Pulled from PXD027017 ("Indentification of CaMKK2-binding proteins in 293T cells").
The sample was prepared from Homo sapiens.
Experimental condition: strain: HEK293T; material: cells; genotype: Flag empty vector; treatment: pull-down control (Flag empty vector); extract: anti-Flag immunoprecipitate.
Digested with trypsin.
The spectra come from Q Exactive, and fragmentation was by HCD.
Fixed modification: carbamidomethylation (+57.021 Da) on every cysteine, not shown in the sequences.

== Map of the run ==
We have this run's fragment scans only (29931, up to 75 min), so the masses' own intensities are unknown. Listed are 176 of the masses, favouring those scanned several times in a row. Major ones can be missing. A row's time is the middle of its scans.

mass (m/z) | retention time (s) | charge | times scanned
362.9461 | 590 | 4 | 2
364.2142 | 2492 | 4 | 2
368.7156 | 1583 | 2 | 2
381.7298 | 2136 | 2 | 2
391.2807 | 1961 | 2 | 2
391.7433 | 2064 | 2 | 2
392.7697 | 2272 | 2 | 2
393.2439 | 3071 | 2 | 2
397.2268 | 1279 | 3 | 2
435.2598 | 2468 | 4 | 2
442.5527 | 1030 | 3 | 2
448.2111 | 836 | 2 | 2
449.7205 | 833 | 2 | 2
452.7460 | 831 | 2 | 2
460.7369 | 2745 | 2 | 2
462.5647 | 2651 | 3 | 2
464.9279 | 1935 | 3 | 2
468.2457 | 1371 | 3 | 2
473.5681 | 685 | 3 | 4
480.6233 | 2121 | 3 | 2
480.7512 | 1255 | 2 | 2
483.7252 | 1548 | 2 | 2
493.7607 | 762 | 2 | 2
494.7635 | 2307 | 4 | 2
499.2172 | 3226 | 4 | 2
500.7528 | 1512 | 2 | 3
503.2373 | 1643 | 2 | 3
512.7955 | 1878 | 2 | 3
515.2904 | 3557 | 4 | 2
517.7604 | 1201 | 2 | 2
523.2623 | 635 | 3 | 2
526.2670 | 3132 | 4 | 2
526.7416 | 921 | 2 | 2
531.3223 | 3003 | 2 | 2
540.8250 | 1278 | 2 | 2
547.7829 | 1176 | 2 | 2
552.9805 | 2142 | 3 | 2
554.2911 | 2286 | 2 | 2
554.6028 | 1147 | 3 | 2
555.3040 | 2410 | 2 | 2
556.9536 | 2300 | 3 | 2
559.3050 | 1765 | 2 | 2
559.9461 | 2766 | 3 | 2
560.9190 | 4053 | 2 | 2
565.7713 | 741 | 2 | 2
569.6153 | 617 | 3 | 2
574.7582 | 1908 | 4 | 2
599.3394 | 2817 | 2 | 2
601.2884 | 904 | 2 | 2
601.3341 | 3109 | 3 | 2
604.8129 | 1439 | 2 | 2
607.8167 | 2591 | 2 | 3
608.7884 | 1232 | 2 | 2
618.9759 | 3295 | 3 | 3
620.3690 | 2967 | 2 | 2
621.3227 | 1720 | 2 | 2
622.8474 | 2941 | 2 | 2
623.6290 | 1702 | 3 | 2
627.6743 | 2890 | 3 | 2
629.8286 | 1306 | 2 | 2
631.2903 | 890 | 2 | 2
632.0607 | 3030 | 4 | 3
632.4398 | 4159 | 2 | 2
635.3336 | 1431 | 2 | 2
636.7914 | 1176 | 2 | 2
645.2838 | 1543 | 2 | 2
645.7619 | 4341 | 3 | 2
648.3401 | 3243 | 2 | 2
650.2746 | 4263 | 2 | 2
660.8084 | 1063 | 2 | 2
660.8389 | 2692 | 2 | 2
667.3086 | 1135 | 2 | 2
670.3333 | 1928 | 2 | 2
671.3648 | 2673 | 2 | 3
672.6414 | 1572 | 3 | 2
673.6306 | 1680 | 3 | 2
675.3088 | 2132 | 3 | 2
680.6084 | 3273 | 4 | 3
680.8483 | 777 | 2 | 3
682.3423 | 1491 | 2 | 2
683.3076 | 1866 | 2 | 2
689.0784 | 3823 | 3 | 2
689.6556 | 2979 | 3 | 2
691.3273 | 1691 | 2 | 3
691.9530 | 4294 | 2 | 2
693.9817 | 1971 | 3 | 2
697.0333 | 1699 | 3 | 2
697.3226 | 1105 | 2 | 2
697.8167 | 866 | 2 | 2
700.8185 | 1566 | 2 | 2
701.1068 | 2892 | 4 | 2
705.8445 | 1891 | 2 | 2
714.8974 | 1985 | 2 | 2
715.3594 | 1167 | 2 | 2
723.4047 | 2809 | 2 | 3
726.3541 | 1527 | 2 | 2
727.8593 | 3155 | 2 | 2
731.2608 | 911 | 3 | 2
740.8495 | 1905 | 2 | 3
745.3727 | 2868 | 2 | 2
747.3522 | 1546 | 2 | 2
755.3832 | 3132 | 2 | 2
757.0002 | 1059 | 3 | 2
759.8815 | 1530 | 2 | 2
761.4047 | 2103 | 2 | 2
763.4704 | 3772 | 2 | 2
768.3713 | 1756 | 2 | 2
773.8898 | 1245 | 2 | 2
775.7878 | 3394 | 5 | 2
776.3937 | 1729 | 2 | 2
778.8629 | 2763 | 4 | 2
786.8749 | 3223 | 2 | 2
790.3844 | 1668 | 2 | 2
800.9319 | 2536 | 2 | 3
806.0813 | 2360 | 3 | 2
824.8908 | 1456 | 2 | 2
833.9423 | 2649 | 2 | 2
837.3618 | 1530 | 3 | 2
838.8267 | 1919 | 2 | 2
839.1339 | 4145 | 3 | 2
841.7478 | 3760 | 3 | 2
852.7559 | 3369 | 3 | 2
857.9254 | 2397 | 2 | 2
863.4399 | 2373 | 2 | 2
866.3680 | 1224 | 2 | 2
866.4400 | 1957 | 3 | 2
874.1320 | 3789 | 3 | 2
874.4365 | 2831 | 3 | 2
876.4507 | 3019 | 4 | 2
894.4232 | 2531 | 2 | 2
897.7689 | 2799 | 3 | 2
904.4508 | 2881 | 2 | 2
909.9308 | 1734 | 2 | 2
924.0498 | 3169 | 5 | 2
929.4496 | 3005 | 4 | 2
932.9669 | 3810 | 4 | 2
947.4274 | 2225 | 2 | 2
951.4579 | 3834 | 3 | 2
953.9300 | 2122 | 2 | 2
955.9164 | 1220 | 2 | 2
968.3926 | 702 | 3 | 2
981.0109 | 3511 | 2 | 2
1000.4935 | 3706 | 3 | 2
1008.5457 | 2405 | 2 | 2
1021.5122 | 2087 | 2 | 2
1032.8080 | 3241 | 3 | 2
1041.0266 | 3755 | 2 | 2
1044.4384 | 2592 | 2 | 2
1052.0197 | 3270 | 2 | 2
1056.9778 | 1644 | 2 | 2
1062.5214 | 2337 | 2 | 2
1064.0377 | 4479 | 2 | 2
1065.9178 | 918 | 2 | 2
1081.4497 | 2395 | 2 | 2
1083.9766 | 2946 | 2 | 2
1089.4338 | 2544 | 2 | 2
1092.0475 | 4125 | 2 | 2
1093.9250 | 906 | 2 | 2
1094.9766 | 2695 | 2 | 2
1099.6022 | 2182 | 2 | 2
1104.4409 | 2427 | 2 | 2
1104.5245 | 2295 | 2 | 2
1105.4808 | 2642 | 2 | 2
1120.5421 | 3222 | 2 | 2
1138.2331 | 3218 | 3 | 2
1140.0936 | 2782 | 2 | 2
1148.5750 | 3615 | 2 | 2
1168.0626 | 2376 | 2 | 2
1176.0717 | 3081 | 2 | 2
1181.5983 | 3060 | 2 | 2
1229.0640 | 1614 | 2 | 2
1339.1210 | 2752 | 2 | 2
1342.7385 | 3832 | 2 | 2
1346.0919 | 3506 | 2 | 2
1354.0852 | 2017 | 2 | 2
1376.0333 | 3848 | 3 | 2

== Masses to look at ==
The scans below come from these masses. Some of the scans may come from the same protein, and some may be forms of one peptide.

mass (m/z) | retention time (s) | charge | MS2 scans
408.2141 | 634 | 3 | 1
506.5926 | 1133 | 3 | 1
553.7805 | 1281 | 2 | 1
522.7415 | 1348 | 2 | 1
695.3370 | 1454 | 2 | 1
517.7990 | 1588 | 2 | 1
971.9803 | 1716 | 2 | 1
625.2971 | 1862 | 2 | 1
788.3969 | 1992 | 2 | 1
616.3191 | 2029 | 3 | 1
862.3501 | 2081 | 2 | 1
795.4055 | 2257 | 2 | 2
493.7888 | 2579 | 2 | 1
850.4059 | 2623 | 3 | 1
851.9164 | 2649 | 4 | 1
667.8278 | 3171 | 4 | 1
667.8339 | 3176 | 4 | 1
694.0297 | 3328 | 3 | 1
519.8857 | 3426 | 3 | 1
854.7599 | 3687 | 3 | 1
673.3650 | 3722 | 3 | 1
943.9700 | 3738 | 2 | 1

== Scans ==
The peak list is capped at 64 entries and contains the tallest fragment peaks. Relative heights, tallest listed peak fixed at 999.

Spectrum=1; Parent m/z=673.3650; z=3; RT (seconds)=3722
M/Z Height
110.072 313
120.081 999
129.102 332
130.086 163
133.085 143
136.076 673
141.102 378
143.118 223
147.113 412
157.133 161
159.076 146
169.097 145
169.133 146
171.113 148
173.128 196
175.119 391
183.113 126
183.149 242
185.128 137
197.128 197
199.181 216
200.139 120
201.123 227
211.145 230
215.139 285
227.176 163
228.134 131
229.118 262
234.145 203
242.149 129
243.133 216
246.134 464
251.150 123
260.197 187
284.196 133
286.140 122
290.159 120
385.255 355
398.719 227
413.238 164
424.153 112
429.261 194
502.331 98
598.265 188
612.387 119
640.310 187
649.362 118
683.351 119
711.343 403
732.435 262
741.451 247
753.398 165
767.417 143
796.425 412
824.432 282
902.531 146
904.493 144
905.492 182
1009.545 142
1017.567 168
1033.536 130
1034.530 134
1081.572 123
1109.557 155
What each peak is:
110.07  immonium H
120.08  immonium F
129.10  y1-H2O
130.09  y1-NH3
136.08  immonium Y
141.10  a2
147.11  y1
169.10  b2
260.20  y2
286.14  internal IDG
398.72  y6^2
424.15  internal FM(ox)E
502.33  y4
598.27  b5
640.31  internal PYEHL
649.36  y5
683.35  a6
711.34  b6
732.44  y6-CH4SO
753.40  internal PYEHLI
796.43  y6
824.43  b7
902.53  y8-CH4SO
1009.55  parent^2
1017.57  y9-CH4SO
1034.53  b9-H2O
1081.57  y9
1109.56  b10
Top hit: APYEHLIIDGLFM(ox)EILK (0.90)

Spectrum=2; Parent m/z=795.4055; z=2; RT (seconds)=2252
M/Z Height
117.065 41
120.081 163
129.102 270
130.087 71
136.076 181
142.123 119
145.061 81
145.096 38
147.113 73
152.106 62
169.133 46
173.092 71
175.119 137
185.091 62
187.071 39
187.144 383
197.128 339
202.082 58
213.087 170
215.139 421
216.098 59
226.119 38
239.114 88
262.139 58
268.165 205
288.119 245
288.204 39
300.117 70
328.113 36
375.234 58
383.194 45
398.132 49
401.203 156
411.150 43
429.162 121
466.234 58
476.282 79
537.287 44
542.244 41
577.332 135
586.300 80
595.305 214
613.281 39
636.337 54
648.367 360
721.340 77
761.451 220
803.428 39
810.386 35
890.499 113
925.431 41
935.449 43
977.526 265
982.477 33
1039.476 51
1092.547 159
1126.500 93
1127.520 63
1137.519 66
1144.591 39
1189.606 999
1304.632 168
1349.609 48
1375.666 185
What each peak is:
145.10  internal TA-CO
173.09  internal TA
175.12  y1
185.09  internal DP-CO
187.07  internal AD
187.14  a2
197.13  b2-H2O
213.09  internal DP
215.14  b2
268.17  b3-H2O
288.12  internal TAD
288.20  y2
300.12  internal PDS
328.11  internal DPD
375.23  y3
383.19  b4-H2O
401.20  b4
429.16  internal PDSE
476.28  y4
542.24  internal PDSEI
577.33  y5
586.30  y11-H2O^2
595.31  y11^2
613.28  b6
648.37  y6
761.45  y7
890.50  y8
977.53  y9
1092.55  y10
1189.61  y11
1304.63  y12
1375.67  y13
Top hit: LTADPDSEIATTSLR (0.99)

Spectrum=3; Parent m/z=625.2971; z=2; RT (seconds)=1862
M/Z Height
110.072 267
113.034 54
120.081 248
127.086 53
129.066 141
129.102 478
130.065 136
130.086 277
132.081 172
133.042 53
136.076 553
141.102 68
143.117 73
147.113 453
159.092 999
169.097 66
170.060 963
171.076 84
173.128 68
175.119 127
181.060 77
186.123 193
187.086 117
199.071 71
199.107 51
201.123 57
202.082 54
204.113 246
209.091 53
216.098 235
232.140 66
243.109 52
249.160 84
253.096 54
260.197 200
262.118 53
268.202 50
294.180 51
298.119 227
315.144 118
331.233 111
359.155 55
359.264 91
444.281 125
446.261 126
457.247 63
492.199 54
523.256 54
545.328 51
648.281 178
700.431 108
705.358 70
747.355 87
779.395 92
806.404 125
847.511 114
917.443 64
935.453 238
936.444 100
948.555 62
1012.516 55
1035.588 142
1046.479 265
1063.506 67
What each peak is:
129.10  y1-H2O
130.09  y1-NH3
133.04  immonium C(cam)
147.11  y1
159.09  immonium W
260.20  y2
298.12  b2-NH3
315.14  b2
331.23  y3
359.16  internal QET
446.26  y4
523.26  y9-H2O^2
545.33  y5
705.36  y6
806.40  y7
917.44  y8-H2O
935.45  y8
1046.48  y9-NH3
1063.51  y9
Top hit: WQETCVDAIK (0.99)
Probable co-eluting peptide: TNSTFNQVVLK, charge 2, m/z 625.84; its peaks: b2 216.10, y3 359.26, y6 700.43, y8 948.56, y9 1035.59

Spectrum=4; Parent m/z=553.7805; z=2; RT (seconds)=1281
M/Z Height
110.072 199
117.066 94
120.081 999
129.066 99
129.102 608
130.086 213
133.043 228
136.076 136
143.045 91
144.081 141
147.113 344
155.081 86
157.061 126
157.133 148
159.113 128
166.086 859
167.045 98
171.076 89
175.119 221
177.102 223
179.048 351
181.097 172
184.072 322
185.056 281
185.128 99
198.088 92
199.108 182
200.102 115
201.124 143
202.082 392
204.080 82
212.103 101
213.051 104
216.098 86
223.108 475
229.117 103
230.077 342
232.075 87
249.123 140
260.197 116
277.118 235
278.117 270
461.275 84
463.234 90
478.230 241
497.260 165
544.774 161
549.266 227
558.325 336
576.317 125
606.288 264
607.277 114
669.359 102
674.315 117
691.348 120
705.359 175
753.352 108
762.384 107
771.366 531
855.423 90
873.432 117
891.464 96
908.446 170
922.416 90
What each peak is:
129.10  y1-H2O
130.09  y1-NH3
133.04  immonium C(cam)
147.11  y1
198.09  b2-H2O
216.10  b2
463.23  y4
544.77  parent-H2O^2
576.32  y5
705.36  y6
891.46  y8
Top hit: QSSVELCGVK (0.90)

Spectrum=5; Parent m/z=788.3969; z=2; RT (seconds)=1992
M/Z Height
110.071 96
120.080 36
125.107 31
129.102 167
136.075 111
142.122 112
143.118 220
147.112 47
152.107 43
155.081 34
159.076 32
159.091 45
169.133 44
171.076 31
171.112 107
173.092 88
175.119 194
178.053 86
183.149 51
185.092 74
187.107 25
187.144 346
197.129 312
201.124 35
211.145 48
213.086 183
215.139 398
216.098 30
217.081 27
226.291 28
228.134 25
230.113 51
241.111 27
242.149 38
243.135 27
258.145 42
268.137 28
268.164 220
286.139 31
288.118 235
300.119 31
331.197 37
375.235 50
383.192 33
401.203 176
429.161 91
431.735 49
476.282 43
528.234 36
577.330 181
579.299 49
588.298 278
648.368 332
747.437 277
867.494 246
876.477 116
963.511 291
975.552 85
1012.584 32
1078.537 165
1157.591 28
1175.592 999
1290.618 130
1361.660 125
What each peak is:
143.12  internal VA-CO
155.08  internal TA-H2O
171.11  internal VA
173.09  internal TA
175.12  y1
185.09  internal DP-CO
187.14  a2
197.13  b2-H2O
201.12  internal SL
213.09  internal DP
215.14  b2
217.08  internal SE
268.16  b3-H2O
288.12  internal TAD
300.12  internal PDS
375.24  y3
383.19  b4-H2O
401.20  b4
429.16  internal PDSE
476.28  y4
528.23  internal PDSEV
577.33  y5
579.30  y11-H2O^2
588.30  y11^2
648.37  y6
747.44  y7
876.48  y8
963.51  y9
1078.54  y10
1175.59  y11
1290.62  y12
1361.66  y13
Top hit: LTADPDSEVATTSLR (0.99)

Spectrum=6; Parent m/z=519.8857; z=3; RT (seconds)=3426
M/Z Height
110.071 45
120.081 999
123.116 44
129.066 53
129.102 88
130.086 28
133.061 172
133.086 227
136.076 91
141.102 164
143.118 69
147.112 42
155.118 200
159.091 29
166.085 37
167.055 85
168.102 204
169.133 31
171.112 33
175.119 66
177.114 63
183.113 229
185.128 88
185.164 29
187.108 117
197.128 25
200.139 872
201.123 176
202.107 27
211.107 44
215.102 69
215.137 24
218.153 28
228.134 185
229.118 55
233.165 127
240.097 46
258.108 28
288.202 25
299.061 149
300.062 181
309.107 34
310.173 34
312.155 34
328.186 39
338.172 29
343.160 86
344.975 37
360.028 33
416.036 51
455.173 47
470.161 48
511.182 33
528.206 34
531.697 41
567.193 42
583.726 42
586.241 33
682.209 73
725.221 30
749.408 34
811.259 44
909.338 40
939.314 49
What each peak is: no ion series assigned
Top hit: not identified

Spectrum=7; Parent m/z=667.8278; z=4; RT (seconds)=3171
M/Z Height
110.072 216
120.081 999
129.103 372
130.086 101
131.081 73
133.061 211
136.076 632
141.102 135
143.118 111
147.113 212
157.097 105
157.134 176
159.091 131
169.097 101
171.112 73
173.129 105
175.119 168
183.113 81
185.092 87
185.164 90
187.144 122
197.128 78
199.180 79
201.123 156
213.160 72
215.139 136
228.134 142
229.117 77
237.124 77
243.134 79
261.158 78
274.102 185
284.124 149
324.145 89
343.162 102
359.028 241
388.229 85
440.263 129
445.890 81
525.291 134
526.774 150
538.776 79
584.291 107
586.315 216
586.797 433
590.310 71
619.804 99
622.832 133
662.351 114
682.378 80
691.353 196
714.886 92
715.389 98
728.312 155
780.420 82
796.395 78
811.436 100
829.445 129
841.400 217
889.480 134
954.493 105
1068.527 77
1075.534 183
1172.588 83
What each peak is:
110.07  immonium H
120.08  immonium F
136.08  immonium Y
159.09  immonium W
175.12  y1
228.13  internal GGL
284.12  internal PAD
324.15  b2
388.23  y4
445.89  y13^3
525.29  y5
526.77  y10^2
584.29  y11^2
586.80  y21^4
619.80  y12^2
662.35  y6
728.31  b5
841.40  b6
889.48  y9
954.49  b7
1068.53  b8
1172.59  y21^2
Top hit: HWQFELLNYTPADYGGLHHAAAR as its M+1 isotope (0.99)

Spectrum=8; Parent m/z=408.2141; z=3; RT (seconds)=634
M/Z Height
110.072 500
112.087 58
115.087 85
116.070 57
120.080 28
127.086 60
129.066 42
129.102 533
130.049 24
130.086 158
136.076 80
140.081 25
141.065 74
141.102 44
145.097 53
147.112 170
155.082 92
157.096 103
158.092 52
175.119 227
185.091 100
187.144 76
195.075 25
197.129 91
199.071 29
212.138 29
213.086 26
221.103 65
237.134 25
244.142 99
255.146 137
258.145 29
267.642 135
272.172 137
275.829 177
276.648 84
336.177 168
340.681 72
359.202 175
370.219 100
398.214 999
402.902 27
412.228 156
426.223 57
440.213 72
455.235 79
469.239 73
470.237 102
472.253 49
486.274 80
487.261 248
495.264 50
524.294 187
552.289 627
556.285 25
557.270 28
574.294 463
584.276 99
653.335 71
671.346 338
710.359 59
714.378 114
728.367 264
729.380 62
What each peak is:
112.09  immonium R-NH3
127.09  internal PG-CO
155.08  internal PG
157.10  internal SP-CO
158.09  y1-NH3
175.12  y1
185.09  internal SP
244.14  b2
255.15  y2-NH3
267.64  b6-H2O^2
272.17  y2
276.65  b6^2
336.18  y6^2
359.20  y3
370.22  a4
398.21  b4
470.24  y4-NH3
487.26  y4
495.26  b5
524.29  a6
552.29  b6
556.29  y5-H2O
557.27  y5-NH3
574.29  y5
653.34  y6-H2O
671.35  y6
710.36  y7-H2O
728.37  y7
Top hit: RSPGPGPSQSPR (0.99)

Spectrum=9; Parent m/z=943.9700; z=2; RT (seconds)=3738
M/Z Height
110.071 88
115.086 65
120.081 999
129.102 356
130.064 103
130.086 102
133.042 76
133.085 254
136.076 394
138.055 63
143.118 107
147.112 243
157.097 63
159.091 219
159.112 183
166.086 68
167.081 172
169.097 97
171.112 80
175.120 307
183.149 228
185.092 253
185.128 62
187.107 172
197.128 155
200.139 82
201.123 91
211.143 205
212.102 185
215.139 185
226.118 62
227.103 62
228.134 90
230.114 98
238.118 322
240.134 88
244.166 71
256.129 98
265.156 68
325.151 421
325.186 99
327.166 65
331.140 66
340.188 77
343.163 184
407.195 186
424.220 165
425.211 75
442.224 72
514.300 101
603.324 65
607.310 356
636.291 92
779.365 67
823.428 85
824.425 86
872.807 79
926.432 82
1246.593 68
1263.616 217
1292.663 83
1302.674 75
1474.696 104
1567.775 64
What each peak is: no ion series assigned
Top hit: unidentified

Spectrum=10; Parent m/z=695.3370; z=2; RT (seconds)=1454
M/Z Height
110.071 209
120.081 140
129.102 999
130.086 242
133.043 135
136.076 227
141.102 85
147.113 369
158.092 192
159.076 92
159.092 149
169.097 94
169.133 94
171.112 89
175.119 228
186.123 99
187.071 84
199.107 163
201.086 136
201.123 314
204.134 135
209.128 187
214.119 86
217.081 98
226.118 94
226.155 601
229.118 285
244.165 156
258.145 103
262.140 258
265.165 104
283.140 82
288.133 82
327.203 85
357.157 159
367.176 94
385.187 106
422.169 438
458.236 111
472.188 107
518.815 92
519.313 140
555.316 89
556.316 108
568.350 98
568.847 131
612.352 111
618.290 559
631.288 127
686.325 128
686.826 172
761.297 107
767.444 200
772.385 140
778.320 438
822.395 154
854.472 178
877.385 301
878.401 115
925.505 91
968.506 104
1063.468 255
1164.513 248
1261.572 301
What each peak is:
129.10  y1-H2O
130.09  y1-NH3
133.04  immonium C(cam)
147.11  y1
159.09  immonium W
171.11  internal PT-CO
199.11  internal PT
209.13  b2-NH3
226.16  b2
262.14  y2
288.13  internal TW
327.20  b3
357.16  internal VCP
367.18  internal PTW-H2O
385.19  internal PTW
422.17  y3
472.19  internal PVCD
612.35  b5
618.29  y5
631.29  y10^2
686.33  parent-H2O^2
686.83  parent-NH3^2
761.30  y6-NH3
772.39  b6
778.32  y6
877.39  y7
968.51  b8
1063.47  y8
1164.51  y9
1261.57  y10
Top hit: KPTWVCPVCDK (0.99)

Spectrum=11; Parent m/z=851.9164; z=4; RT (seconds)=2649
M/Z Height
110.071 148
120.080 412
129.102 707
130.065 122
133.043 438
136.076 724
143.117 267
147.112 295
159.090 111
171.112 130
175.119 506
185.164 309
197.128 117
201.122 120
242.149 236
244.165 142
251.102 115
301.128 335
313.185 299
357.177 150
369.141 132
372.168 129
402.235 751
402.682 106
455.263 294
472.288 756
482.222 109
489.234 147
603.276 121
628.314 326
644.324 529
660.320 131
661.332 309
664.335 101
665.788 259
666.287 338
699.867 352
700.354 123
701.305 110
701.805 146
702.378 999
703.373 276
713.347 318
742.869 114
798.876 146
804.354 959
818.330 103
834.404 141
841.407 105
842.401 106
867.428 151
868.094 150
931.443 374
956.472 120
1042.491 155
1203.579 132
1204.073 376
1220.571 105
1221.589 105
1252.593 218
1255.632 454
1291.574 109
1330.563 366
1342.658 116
What each peak is:
129.10  y1-H2O
133.04  immonium C(cam)
136.08  immonium Y
147.11  y1
402.68  b7^2
603.28  internal PGYGLD
628.31  y12^2
644.32  b6
702.38  y6
804.35  b7
867.43  y25^3
931.44  y9
1042.49  y10-NH3
1203.58  y23^2
1204.07  y23^2 13C
1255.63  y12
1342.66  y13
Top hit: KEASEVCPPPGYGLDGLQYSPVQGGDPSENKK as its M+1 isotope (0.80); or KEASEVCPPPGYGLDGLQ(deam)YSPVQGGDPSENKK (0.05)

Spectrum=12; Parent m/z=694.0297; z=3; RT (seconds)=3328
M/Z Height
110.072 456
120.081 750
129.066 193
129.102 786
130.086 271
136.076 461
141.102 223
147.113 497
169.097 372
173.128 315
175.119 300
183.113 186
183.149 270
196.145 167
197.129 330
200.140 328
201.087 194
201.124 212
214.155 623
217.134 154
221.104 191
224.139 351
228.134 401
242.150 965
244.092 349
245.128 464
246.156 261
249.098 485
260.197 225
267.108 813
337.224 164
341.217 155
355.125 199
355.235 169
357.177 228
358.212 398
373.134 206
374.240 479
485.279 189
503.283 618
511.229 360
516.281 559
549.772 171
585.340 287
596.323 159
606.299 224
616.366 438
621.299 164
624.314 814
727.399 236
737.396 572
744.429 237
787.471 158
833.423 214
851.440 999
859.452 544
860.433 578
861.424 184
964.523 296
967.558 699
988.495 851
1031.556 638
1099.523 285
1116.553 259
What each peak is:
110.07  immonium H
120.08  immonium F
129.10  y1-H2O
130.09  y1-NH3
147.11  y1
200.14  internal LN-CO
214.16  internal LQ-CO
217.13  internal PF-CO
228.13  internal LN
242.15  internal LQ
244.09  internal DQ
245.13  internal PF
249.10  b2-H2O
260.20  y2
267.11  b2
341.22  internal ILN
355.13  internal QED-H2O
357.18  internal DQI
358.21  internal PFI
373.13  internal QED
374.24  y3
503.28  y4
511.23  b4
549.77  y9-H2O^2
585.34  internal PFILN
596.32  a5
606.30  b5-H2O
616.37  y5
624.31  b5
727.40  y6-NH3
737.40  b6
744.43  y6
833.42  b7-H2O
851.44  b7
859.45  y7
964.52  b8
988.50  y8
1099.52  y9-NH3
1116.55  y9
Top hit: EHPFILNLQEDQIENLK (0.99)

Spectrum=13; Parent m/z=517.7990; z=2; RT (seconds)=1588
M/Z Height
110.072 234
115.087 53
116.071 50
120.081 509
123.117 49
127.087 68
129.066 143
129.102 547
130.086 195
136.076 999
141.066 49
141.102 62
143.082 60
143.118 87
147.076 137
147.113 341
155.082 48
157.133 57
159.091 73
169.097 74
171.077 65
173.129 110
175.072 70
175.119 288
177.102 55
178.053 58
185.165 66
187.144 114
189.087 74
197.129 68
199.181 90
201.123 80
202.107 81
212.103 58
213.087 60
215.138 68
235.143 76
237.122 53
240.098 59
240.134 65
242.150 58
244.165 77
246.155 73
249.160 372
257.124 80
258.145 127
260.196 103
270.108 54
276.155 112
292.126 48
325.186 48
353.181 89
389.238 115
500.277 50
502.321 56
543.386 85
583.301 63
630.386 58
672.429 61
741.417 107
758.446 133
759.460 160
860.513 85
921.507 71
What each peak is:
129.10  y1-H2O
130.09  y1-NH3
136.08  immonium Y
147.11  y1
249.16  a2
258.15  y2-H2O
276.16  y2
389.24  y3
502.32  y4
630.39  y5
741.42  b6-H2O
758.45  y6
921.51  y7
Top hit: LYQQIIEK (0.99)

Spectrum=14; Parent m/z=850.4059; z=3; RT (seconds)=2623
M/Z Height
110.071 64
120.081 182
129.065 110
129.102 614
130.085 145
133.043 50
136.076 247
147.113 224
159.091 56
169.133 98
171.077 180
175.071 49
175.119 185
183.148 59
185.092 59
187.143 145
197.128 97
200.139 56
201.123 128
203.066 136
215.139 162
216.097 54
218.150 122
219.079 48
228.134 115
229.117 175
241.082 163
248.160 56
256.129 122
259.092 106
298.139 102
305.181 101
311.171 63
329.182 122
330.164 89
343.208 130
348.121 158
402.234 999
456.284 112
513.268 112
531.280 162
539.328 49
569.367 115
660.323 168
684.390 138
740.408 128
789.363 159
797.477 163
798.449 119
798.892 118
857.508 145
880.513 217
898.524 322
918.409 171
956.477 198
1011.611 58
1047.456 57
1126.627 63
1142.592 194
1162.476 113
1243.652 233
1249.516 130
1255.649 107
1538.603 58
What each peak is:
129.10  y1-H2O
130.09  y1-NH3
147.11  y1
175.07  internal SS
185.09  internal PS
187.14  internal LT-CO
197.13  internal LT-H2O
200.14  y2-H2O
201.12  y2-NH3
203.07  internal DS
215.14  internal LT
218.15  y2
229.12  internal VE
241.08  internal EE-H2O
256.13  internal PSA
259.09  internal EE
305.18  y3
330.16  internal DLT
402.23  y4
456.28  b4
513.27  y5-H2O
531.28  y5
569.37  b5
660.32  y6
684.39  b6
789.36  y7
797.48  b7
880.51  b8-H2O
898.52  b8
918.41  y8
1011.61  b9
1047.46  y9
1126.63  b10
1162.48  y10
1249.52  y11
1538.60  y14
Top hit: KVEVIDLTIDSSSDEEEEEPSAK (0.99)

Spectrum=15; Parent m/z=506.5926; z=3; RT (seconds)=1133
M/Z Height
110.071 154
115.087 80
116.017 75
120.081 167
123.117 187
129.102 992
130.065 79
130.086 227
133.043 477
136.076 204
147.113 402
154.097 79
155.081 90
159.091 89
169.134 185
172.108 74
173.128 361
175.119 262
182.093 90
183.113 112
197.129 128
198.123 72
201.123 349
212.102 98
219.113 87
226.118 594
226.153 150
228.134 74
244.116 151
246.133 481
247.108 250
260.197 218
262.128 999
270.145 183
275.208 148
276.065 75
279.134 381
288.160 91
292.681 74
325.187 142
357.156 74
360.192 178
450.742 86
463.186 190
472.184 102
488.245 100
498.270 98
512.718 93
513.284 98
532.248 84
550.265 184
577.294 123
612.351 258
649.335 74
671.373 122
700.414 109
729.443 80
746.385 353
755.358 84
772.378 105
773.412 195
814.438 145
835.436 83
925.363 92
Against scan 10, this peptide measures about 128.10 Da heavier. Shared peaks include that scan's b2, b5, b6 and y1. Shifted by that mass: that scan's y3 to 550.27 (y4 here), y5 to 746.39 (y6 here).
What each peak is:
129.10  y1-H2O
130.09  y1-NH3
133.04  immonium C(cam)
147.11  y1
159.09  immonium W
226.15  b2
275.21  y2
513.28  b4
532.25  y4-H2O
550.27  y4
612.35  b5
649.34  y5
746.39  y6
755.36  b6-NH3
772.38  b6
Top hit: KPTWVCPVCDKK (0.99)

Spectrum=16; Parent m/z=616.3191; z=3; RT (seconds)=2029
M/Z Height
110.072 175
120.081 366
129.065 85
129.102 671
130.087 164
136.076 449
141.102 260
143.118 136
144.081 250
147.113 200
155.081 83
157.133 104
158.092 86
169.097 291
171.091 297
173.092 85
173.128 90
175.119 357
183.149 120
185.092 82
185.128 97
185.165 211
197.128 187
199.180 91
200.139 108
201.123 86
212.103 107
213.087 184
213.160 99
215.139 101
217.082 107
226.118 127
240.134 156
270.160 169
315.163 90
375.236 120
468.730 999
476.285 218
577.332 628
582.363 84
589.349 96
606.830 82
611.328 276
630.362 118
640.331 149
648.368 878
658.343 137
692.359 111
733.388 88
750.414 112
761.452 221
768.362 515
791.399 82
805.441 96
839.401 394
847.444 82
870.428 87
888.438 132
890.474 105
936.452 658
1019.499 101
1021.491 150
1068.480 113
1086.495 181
Against scan 2, the neutral mass is about 257.14 Da heavier. Recurring here: scan 2's y1, y3, y4, y5, y6 and y7. Moved by the same mass: that scan's b4 to 658.34 (b6 here), b6 to 870.43 (b8 here).
What each peak is:
158.09  y1-NH3
175.12  y1
240.13  b2-H2O
375.24  y3
476.29  y4
577.33  y5
630.36  y6-H2O
640.33  b6-H2O
648.37  y6
658.34  b6
761.45  y7
870.43  b8
1068.48  b10-H2O
1086.50  b10
Top hit: EKLTADPDSEIATTSLR (0.99)

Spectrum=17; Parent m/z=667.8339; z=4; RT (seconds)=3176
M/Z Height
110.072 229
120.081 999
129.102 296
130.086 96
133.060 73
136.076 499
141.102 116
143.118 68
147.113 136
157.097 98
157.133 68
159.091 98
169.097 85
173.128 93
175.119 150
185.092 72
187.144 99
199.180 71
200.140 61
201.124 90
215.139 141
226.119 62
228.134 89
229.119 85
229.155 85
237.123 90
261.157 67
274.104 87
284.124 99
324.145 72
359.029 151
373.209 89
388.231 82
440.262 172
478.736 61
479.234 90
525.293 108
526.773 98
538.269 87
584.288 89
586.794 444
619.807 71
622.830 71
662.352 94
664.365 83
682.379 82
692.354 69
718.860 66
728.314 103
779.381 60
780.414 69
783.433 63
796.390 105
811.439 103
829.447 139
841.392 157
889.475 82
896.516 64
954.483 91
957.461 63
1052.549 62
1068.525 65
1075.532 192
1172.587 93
What each peak is:
110.07  immonium H
120.08  immonium F
136.08  immonium Y
141.10  internal PA-CO
159.09  immonium W
169.10  internal PA
175.12  y1
200.14  internal LN-CO
228.13  internal LN
284.12  internal PAD
324.15  b2
388.23  y4
525.29  y5
526.77  y10^2
584.29  y11^2
586.79  y21^4
619.81  y12^2
662.35  y6
718.86  y14^2
728.31  b5
841.39  b6
889.48  y9
954.48  b7
1052.55  y10
1068.53  b8
1172.59  y21^2
Top hit: HWQFELLNYTPADYGGLHHAAAR as its M+1 isotope (0.90)

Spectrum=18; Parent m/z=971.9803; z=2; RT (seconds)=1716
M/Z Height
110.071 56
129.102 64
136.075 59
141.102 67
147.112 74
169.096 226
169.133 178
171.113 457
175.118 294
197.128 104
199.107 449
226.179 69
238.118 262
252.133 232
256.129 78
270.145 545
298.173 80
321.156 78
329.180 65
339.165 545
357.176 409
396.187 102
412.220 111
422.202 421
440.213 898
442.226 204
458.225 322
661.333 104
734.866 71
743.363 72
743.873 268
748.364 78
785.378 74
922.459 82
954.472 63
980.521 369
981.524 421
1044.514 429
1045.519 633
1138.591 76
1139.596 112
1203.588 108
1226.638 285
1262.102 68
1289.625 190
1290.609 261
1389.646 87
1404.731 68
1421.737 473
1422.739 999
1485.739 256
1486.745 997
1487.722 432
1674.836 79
What each peak is:
171.11  a2
175.12  y1
199.11  b2
238.12  internal PAS-H2O
252.13  b3-H2O
256.13  internal PAS
270.15  b3
298.17  internal TPV
329.18  a4
339.17  b4-H2O
357.18  b4
440.21  b5-H2O
442.23  internal PVSGT
458.23  b5
661.33  y5
743.36  y14^2
748.36  y6
785.38  y15-NH3^2
980.52  y9-CH4SO
981.52  y9-CH4SO 13C
1044.51  y9
1138.59  y11-CH4SO
1289.63  y12
1421.74  y14-CH4SO
1485.74  y14
Top hit: TPASTPVSGTPQASPM(ox)IER (0.99)

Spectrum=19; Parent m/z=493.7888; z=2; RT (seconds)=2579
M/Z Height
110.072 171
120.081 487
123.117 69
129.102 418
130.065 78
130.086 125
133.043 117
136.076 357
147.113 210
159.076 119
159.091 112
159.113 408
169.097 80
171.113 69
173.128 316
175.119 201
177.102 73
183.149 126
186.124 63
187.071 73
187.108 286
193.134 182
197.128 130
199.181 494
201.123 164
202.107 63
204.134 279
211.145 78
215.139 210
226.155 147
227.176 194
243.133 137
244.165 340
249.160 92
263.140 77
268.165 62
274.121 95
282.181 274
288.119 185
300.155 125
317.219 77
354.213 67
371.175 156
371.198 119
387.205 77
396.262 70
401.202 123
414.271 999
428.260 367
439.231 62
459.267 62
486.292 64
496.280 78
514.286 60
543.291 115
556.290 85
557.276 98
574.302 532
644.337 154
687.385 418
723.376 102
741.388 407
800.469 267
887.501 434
What each peak is:
129.10  y1-H2O
130.09  y1-NH3
133.04  immonium C(cam)
147.11  y1
159.11  a2
169.10  b2-H2O
186.12  y2-H2O
187.11  b2
204.13  y2
268.17  internal PLG
282.18  b3-H2O
317.22  y3
371.18  internal LCP
387.21  internal LLC
396.26  y4-H2O
414.27  y4
557.28  y5-NH3
574.30  y5
687.39  y6
800.47  y7
887.50  y8
Top hit: VSLLCPLGK (0.99)

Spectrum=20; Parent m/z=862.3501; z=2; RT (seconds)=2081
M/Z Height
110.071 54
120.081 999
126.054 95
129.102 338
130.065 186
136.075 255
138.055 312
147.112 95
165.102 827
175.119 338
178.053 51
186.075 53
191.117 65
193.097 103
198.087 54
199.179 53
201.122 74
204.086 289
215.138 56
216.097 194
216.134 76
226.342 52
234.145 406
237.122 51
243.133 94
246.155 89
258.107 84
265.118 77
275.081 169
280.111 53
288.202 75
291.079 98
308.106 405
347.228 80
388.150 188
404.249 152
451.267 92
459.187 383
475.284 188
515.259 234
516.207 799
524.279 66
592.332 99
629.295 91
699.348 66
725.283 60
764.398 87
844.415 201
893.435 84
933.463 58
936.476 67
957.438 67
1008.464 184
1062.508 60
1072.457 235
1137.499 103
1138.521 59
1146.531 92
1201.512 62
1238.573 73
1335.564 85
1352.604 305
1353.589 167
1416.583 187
What each peak is:
120.08  immonium F
136.08  immonium Y
175.12  y1
280.11  a2
288.20  y2
308.11  b2
451.27  y3
699.35  y5
764.40  y6-CH4SO
893.44  y7-CH4SO
957.44  y7
1008.46  y8-CH4SO
1072.46  y8
1137.50  y9-CH4SO
1201.51  y9
1352.60  y11-CH4SO
1416.58  y11
Top hit: FCNTEDEETM(ox)YLR (0.99)

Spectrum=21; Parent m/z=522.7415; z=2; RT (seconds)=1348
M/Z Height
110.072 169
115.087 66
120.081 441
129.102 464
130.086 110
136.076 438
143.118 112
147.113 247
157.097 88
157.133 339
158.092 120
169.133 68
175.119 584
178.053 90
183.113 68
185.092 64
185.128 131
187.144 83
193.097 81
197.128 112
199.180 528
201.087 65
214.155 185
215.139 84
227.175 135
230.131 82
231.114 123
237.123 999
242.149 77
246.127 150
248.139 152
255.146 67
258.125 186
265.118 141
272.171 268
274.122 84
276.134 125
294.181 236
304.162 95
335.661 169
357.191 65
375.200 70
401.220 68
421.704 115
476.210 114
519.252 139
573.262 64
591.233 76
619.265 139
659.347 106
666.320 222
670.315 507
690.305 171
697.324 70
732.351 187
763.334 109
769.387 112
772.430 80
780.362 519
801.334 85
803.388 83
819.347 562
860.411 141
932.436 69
What each peak is:
120.08  immonium F
136.08  immonium Y
158.09  y1-NH3
175.12  y1
237.12  a2
265.12  b2
519.25  y4
666.32  y5
763.33  y6-NH3
780.36  y6
Top hit: TYNFTQDR (0.99)

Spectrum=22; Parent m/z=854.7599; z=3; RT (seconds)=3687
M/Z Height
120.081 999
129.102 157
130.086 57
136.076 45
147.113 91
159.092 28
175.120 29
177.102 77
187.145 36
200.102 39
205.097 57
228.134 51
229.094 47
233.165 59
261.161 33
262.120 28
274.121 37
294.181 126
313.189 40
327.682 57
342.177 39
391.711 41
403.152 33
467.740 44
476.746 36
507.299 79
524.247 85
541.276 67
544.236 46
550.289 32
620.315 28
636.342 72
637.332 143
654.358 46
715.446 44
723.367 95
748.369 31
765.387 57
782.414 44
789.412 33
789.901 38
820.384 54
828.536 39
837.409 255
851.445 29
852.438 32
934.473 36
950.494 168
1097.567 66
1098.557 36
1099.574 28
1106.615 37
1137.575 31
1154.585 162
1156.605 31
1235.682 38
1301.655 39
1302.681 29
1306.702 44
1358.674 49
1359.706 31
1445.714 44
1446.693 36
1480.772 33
What each peak is:
120.08  immonium F
129.10  y1-H2O
130.09  y1-NH3
147.11  y1
177.10  internal GF-CO
200.10  b2
205.10  internal GF
228.13  internal LN
229.09  internal NN
233.17  internal FI-CO
261.16  internal FI
262.12  internal GFG
294.18  y2
313.19  b3
342.18  internal LNN
507.30  y4
524.25  b5-NH3
541.28  b5
636.34  y5
637.33  b6-NH3
654.36  b6
723.37  y6
765.39  b7-NH3
782.41  b7
820.38  y7-NH3
837.41  y7
851.45  b8-H2O
852.44  b8-NH3
950.49  y8
1097.57  y9
1099.57  b10-H2O
1137.58  y10-NH3
1154.59  y10
1301.66  y11
1358.67  y12
1445.71  y13
Top hit: QALNNLQSTFSGFGFINSENVFK (0.99)

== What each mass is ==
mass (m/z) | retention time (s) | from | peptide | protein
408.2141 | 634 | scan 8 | RSPGPGPSQSPR | CAMSAP3
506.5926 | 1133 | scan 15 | KPTWVCPVCDKK | PIAS1
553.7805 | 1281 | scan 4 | QSSVELCGVK | DDX59
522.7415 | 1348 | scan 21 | TYNFTQDR | MTRF1
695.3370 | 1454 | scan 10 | KPTWVCPVCDK | PIAS1
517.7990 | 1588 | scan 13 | LYQQIIEK | MTRF1
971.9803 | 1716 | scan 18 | TPASTPVSGTPQASPM(ox)IER | BAIAP2L1
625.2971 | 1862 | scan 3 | WQETCVDAIK | BAIAP2L1
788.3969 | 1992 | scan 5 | LTADPDSEVATTSLR | PIAS3
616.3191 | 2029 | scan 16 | EKLTADPDSEIATTSLR | PIAS1 (or a close relative)
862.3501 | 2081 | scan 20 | FCNTEDEETM(ox)YLR | STEEP1
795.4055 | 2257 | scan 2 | LTADPDSEIATTSLR | PIAS1 (or a close relative)
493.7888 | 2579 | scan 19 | VSLLCPLGK | PIAS1
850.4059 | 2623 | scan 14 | KVEVIDLTIDSSSDEEEEEPSAK | PIAS1
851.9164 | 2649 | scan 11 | KEASEVCPPPGYGLDGLQYSPVQGGDPSENKK as its M+1 isotope (uncertain) | PIAS3
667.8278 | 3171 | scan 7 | HWQFELLNYTPADYGGLHHAAAR as its M+1 isotope | MTRF1
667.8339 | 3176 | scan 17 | HWQFELLNYTPADYGGLHHAAAR as its M+1 isotope | MTRF1
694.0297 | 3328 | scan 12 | EHPFILNLQEDQIENLK | DDX59
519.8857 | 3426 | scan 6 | unknown | -
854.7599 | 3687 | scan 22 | QALNNLQSTFSGFGFINSENVFK | RFC2
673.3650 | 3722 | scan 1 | APYEHLIIDGLFM(ox)EILK | PIAS1
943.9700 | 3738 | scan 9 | unknown | -

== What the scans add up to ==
- Scans 1, 2, 10, 14, 15, 16 and 19: 7 peptides of E3 SUMO-protein ligase PIAS1 (PIAS1, O75925). These scans cover residues 314-339, 369-397 and 456-478 of its 651 residues. 2 of the peptides could also come from a close relative.
- Scans 3 and 18: 2 peptides of BAR/IMD domain-containing adapter protein 2-like 1 (BAIAP2L1, Q9UHR4). These scans cover residues 225-234 and 248-266 of its 511 residues.
- Scans 4 and 12: 2 peptides of Probable ATP-dependent RNA helicase DDX59 (DDX59, Q5T1V6). These scans cover residues 170-186 and 339-348 of its 619 residues.
- Scans 5 and 11: 2 peptides of E3 SUMO-protein ligase PIAS3 (PIAS3, Q9Y6X2). These scans cover residues 308-322 and 412-443 of its 628 residues.
- Scans 7, 13, 17 and 21: 3 peptides of Peptide chain release factor 1, mitochondrial (MTRF1, O75570). These scans cover residues 219-241, 356-363 and 387-394 of its 445 residues.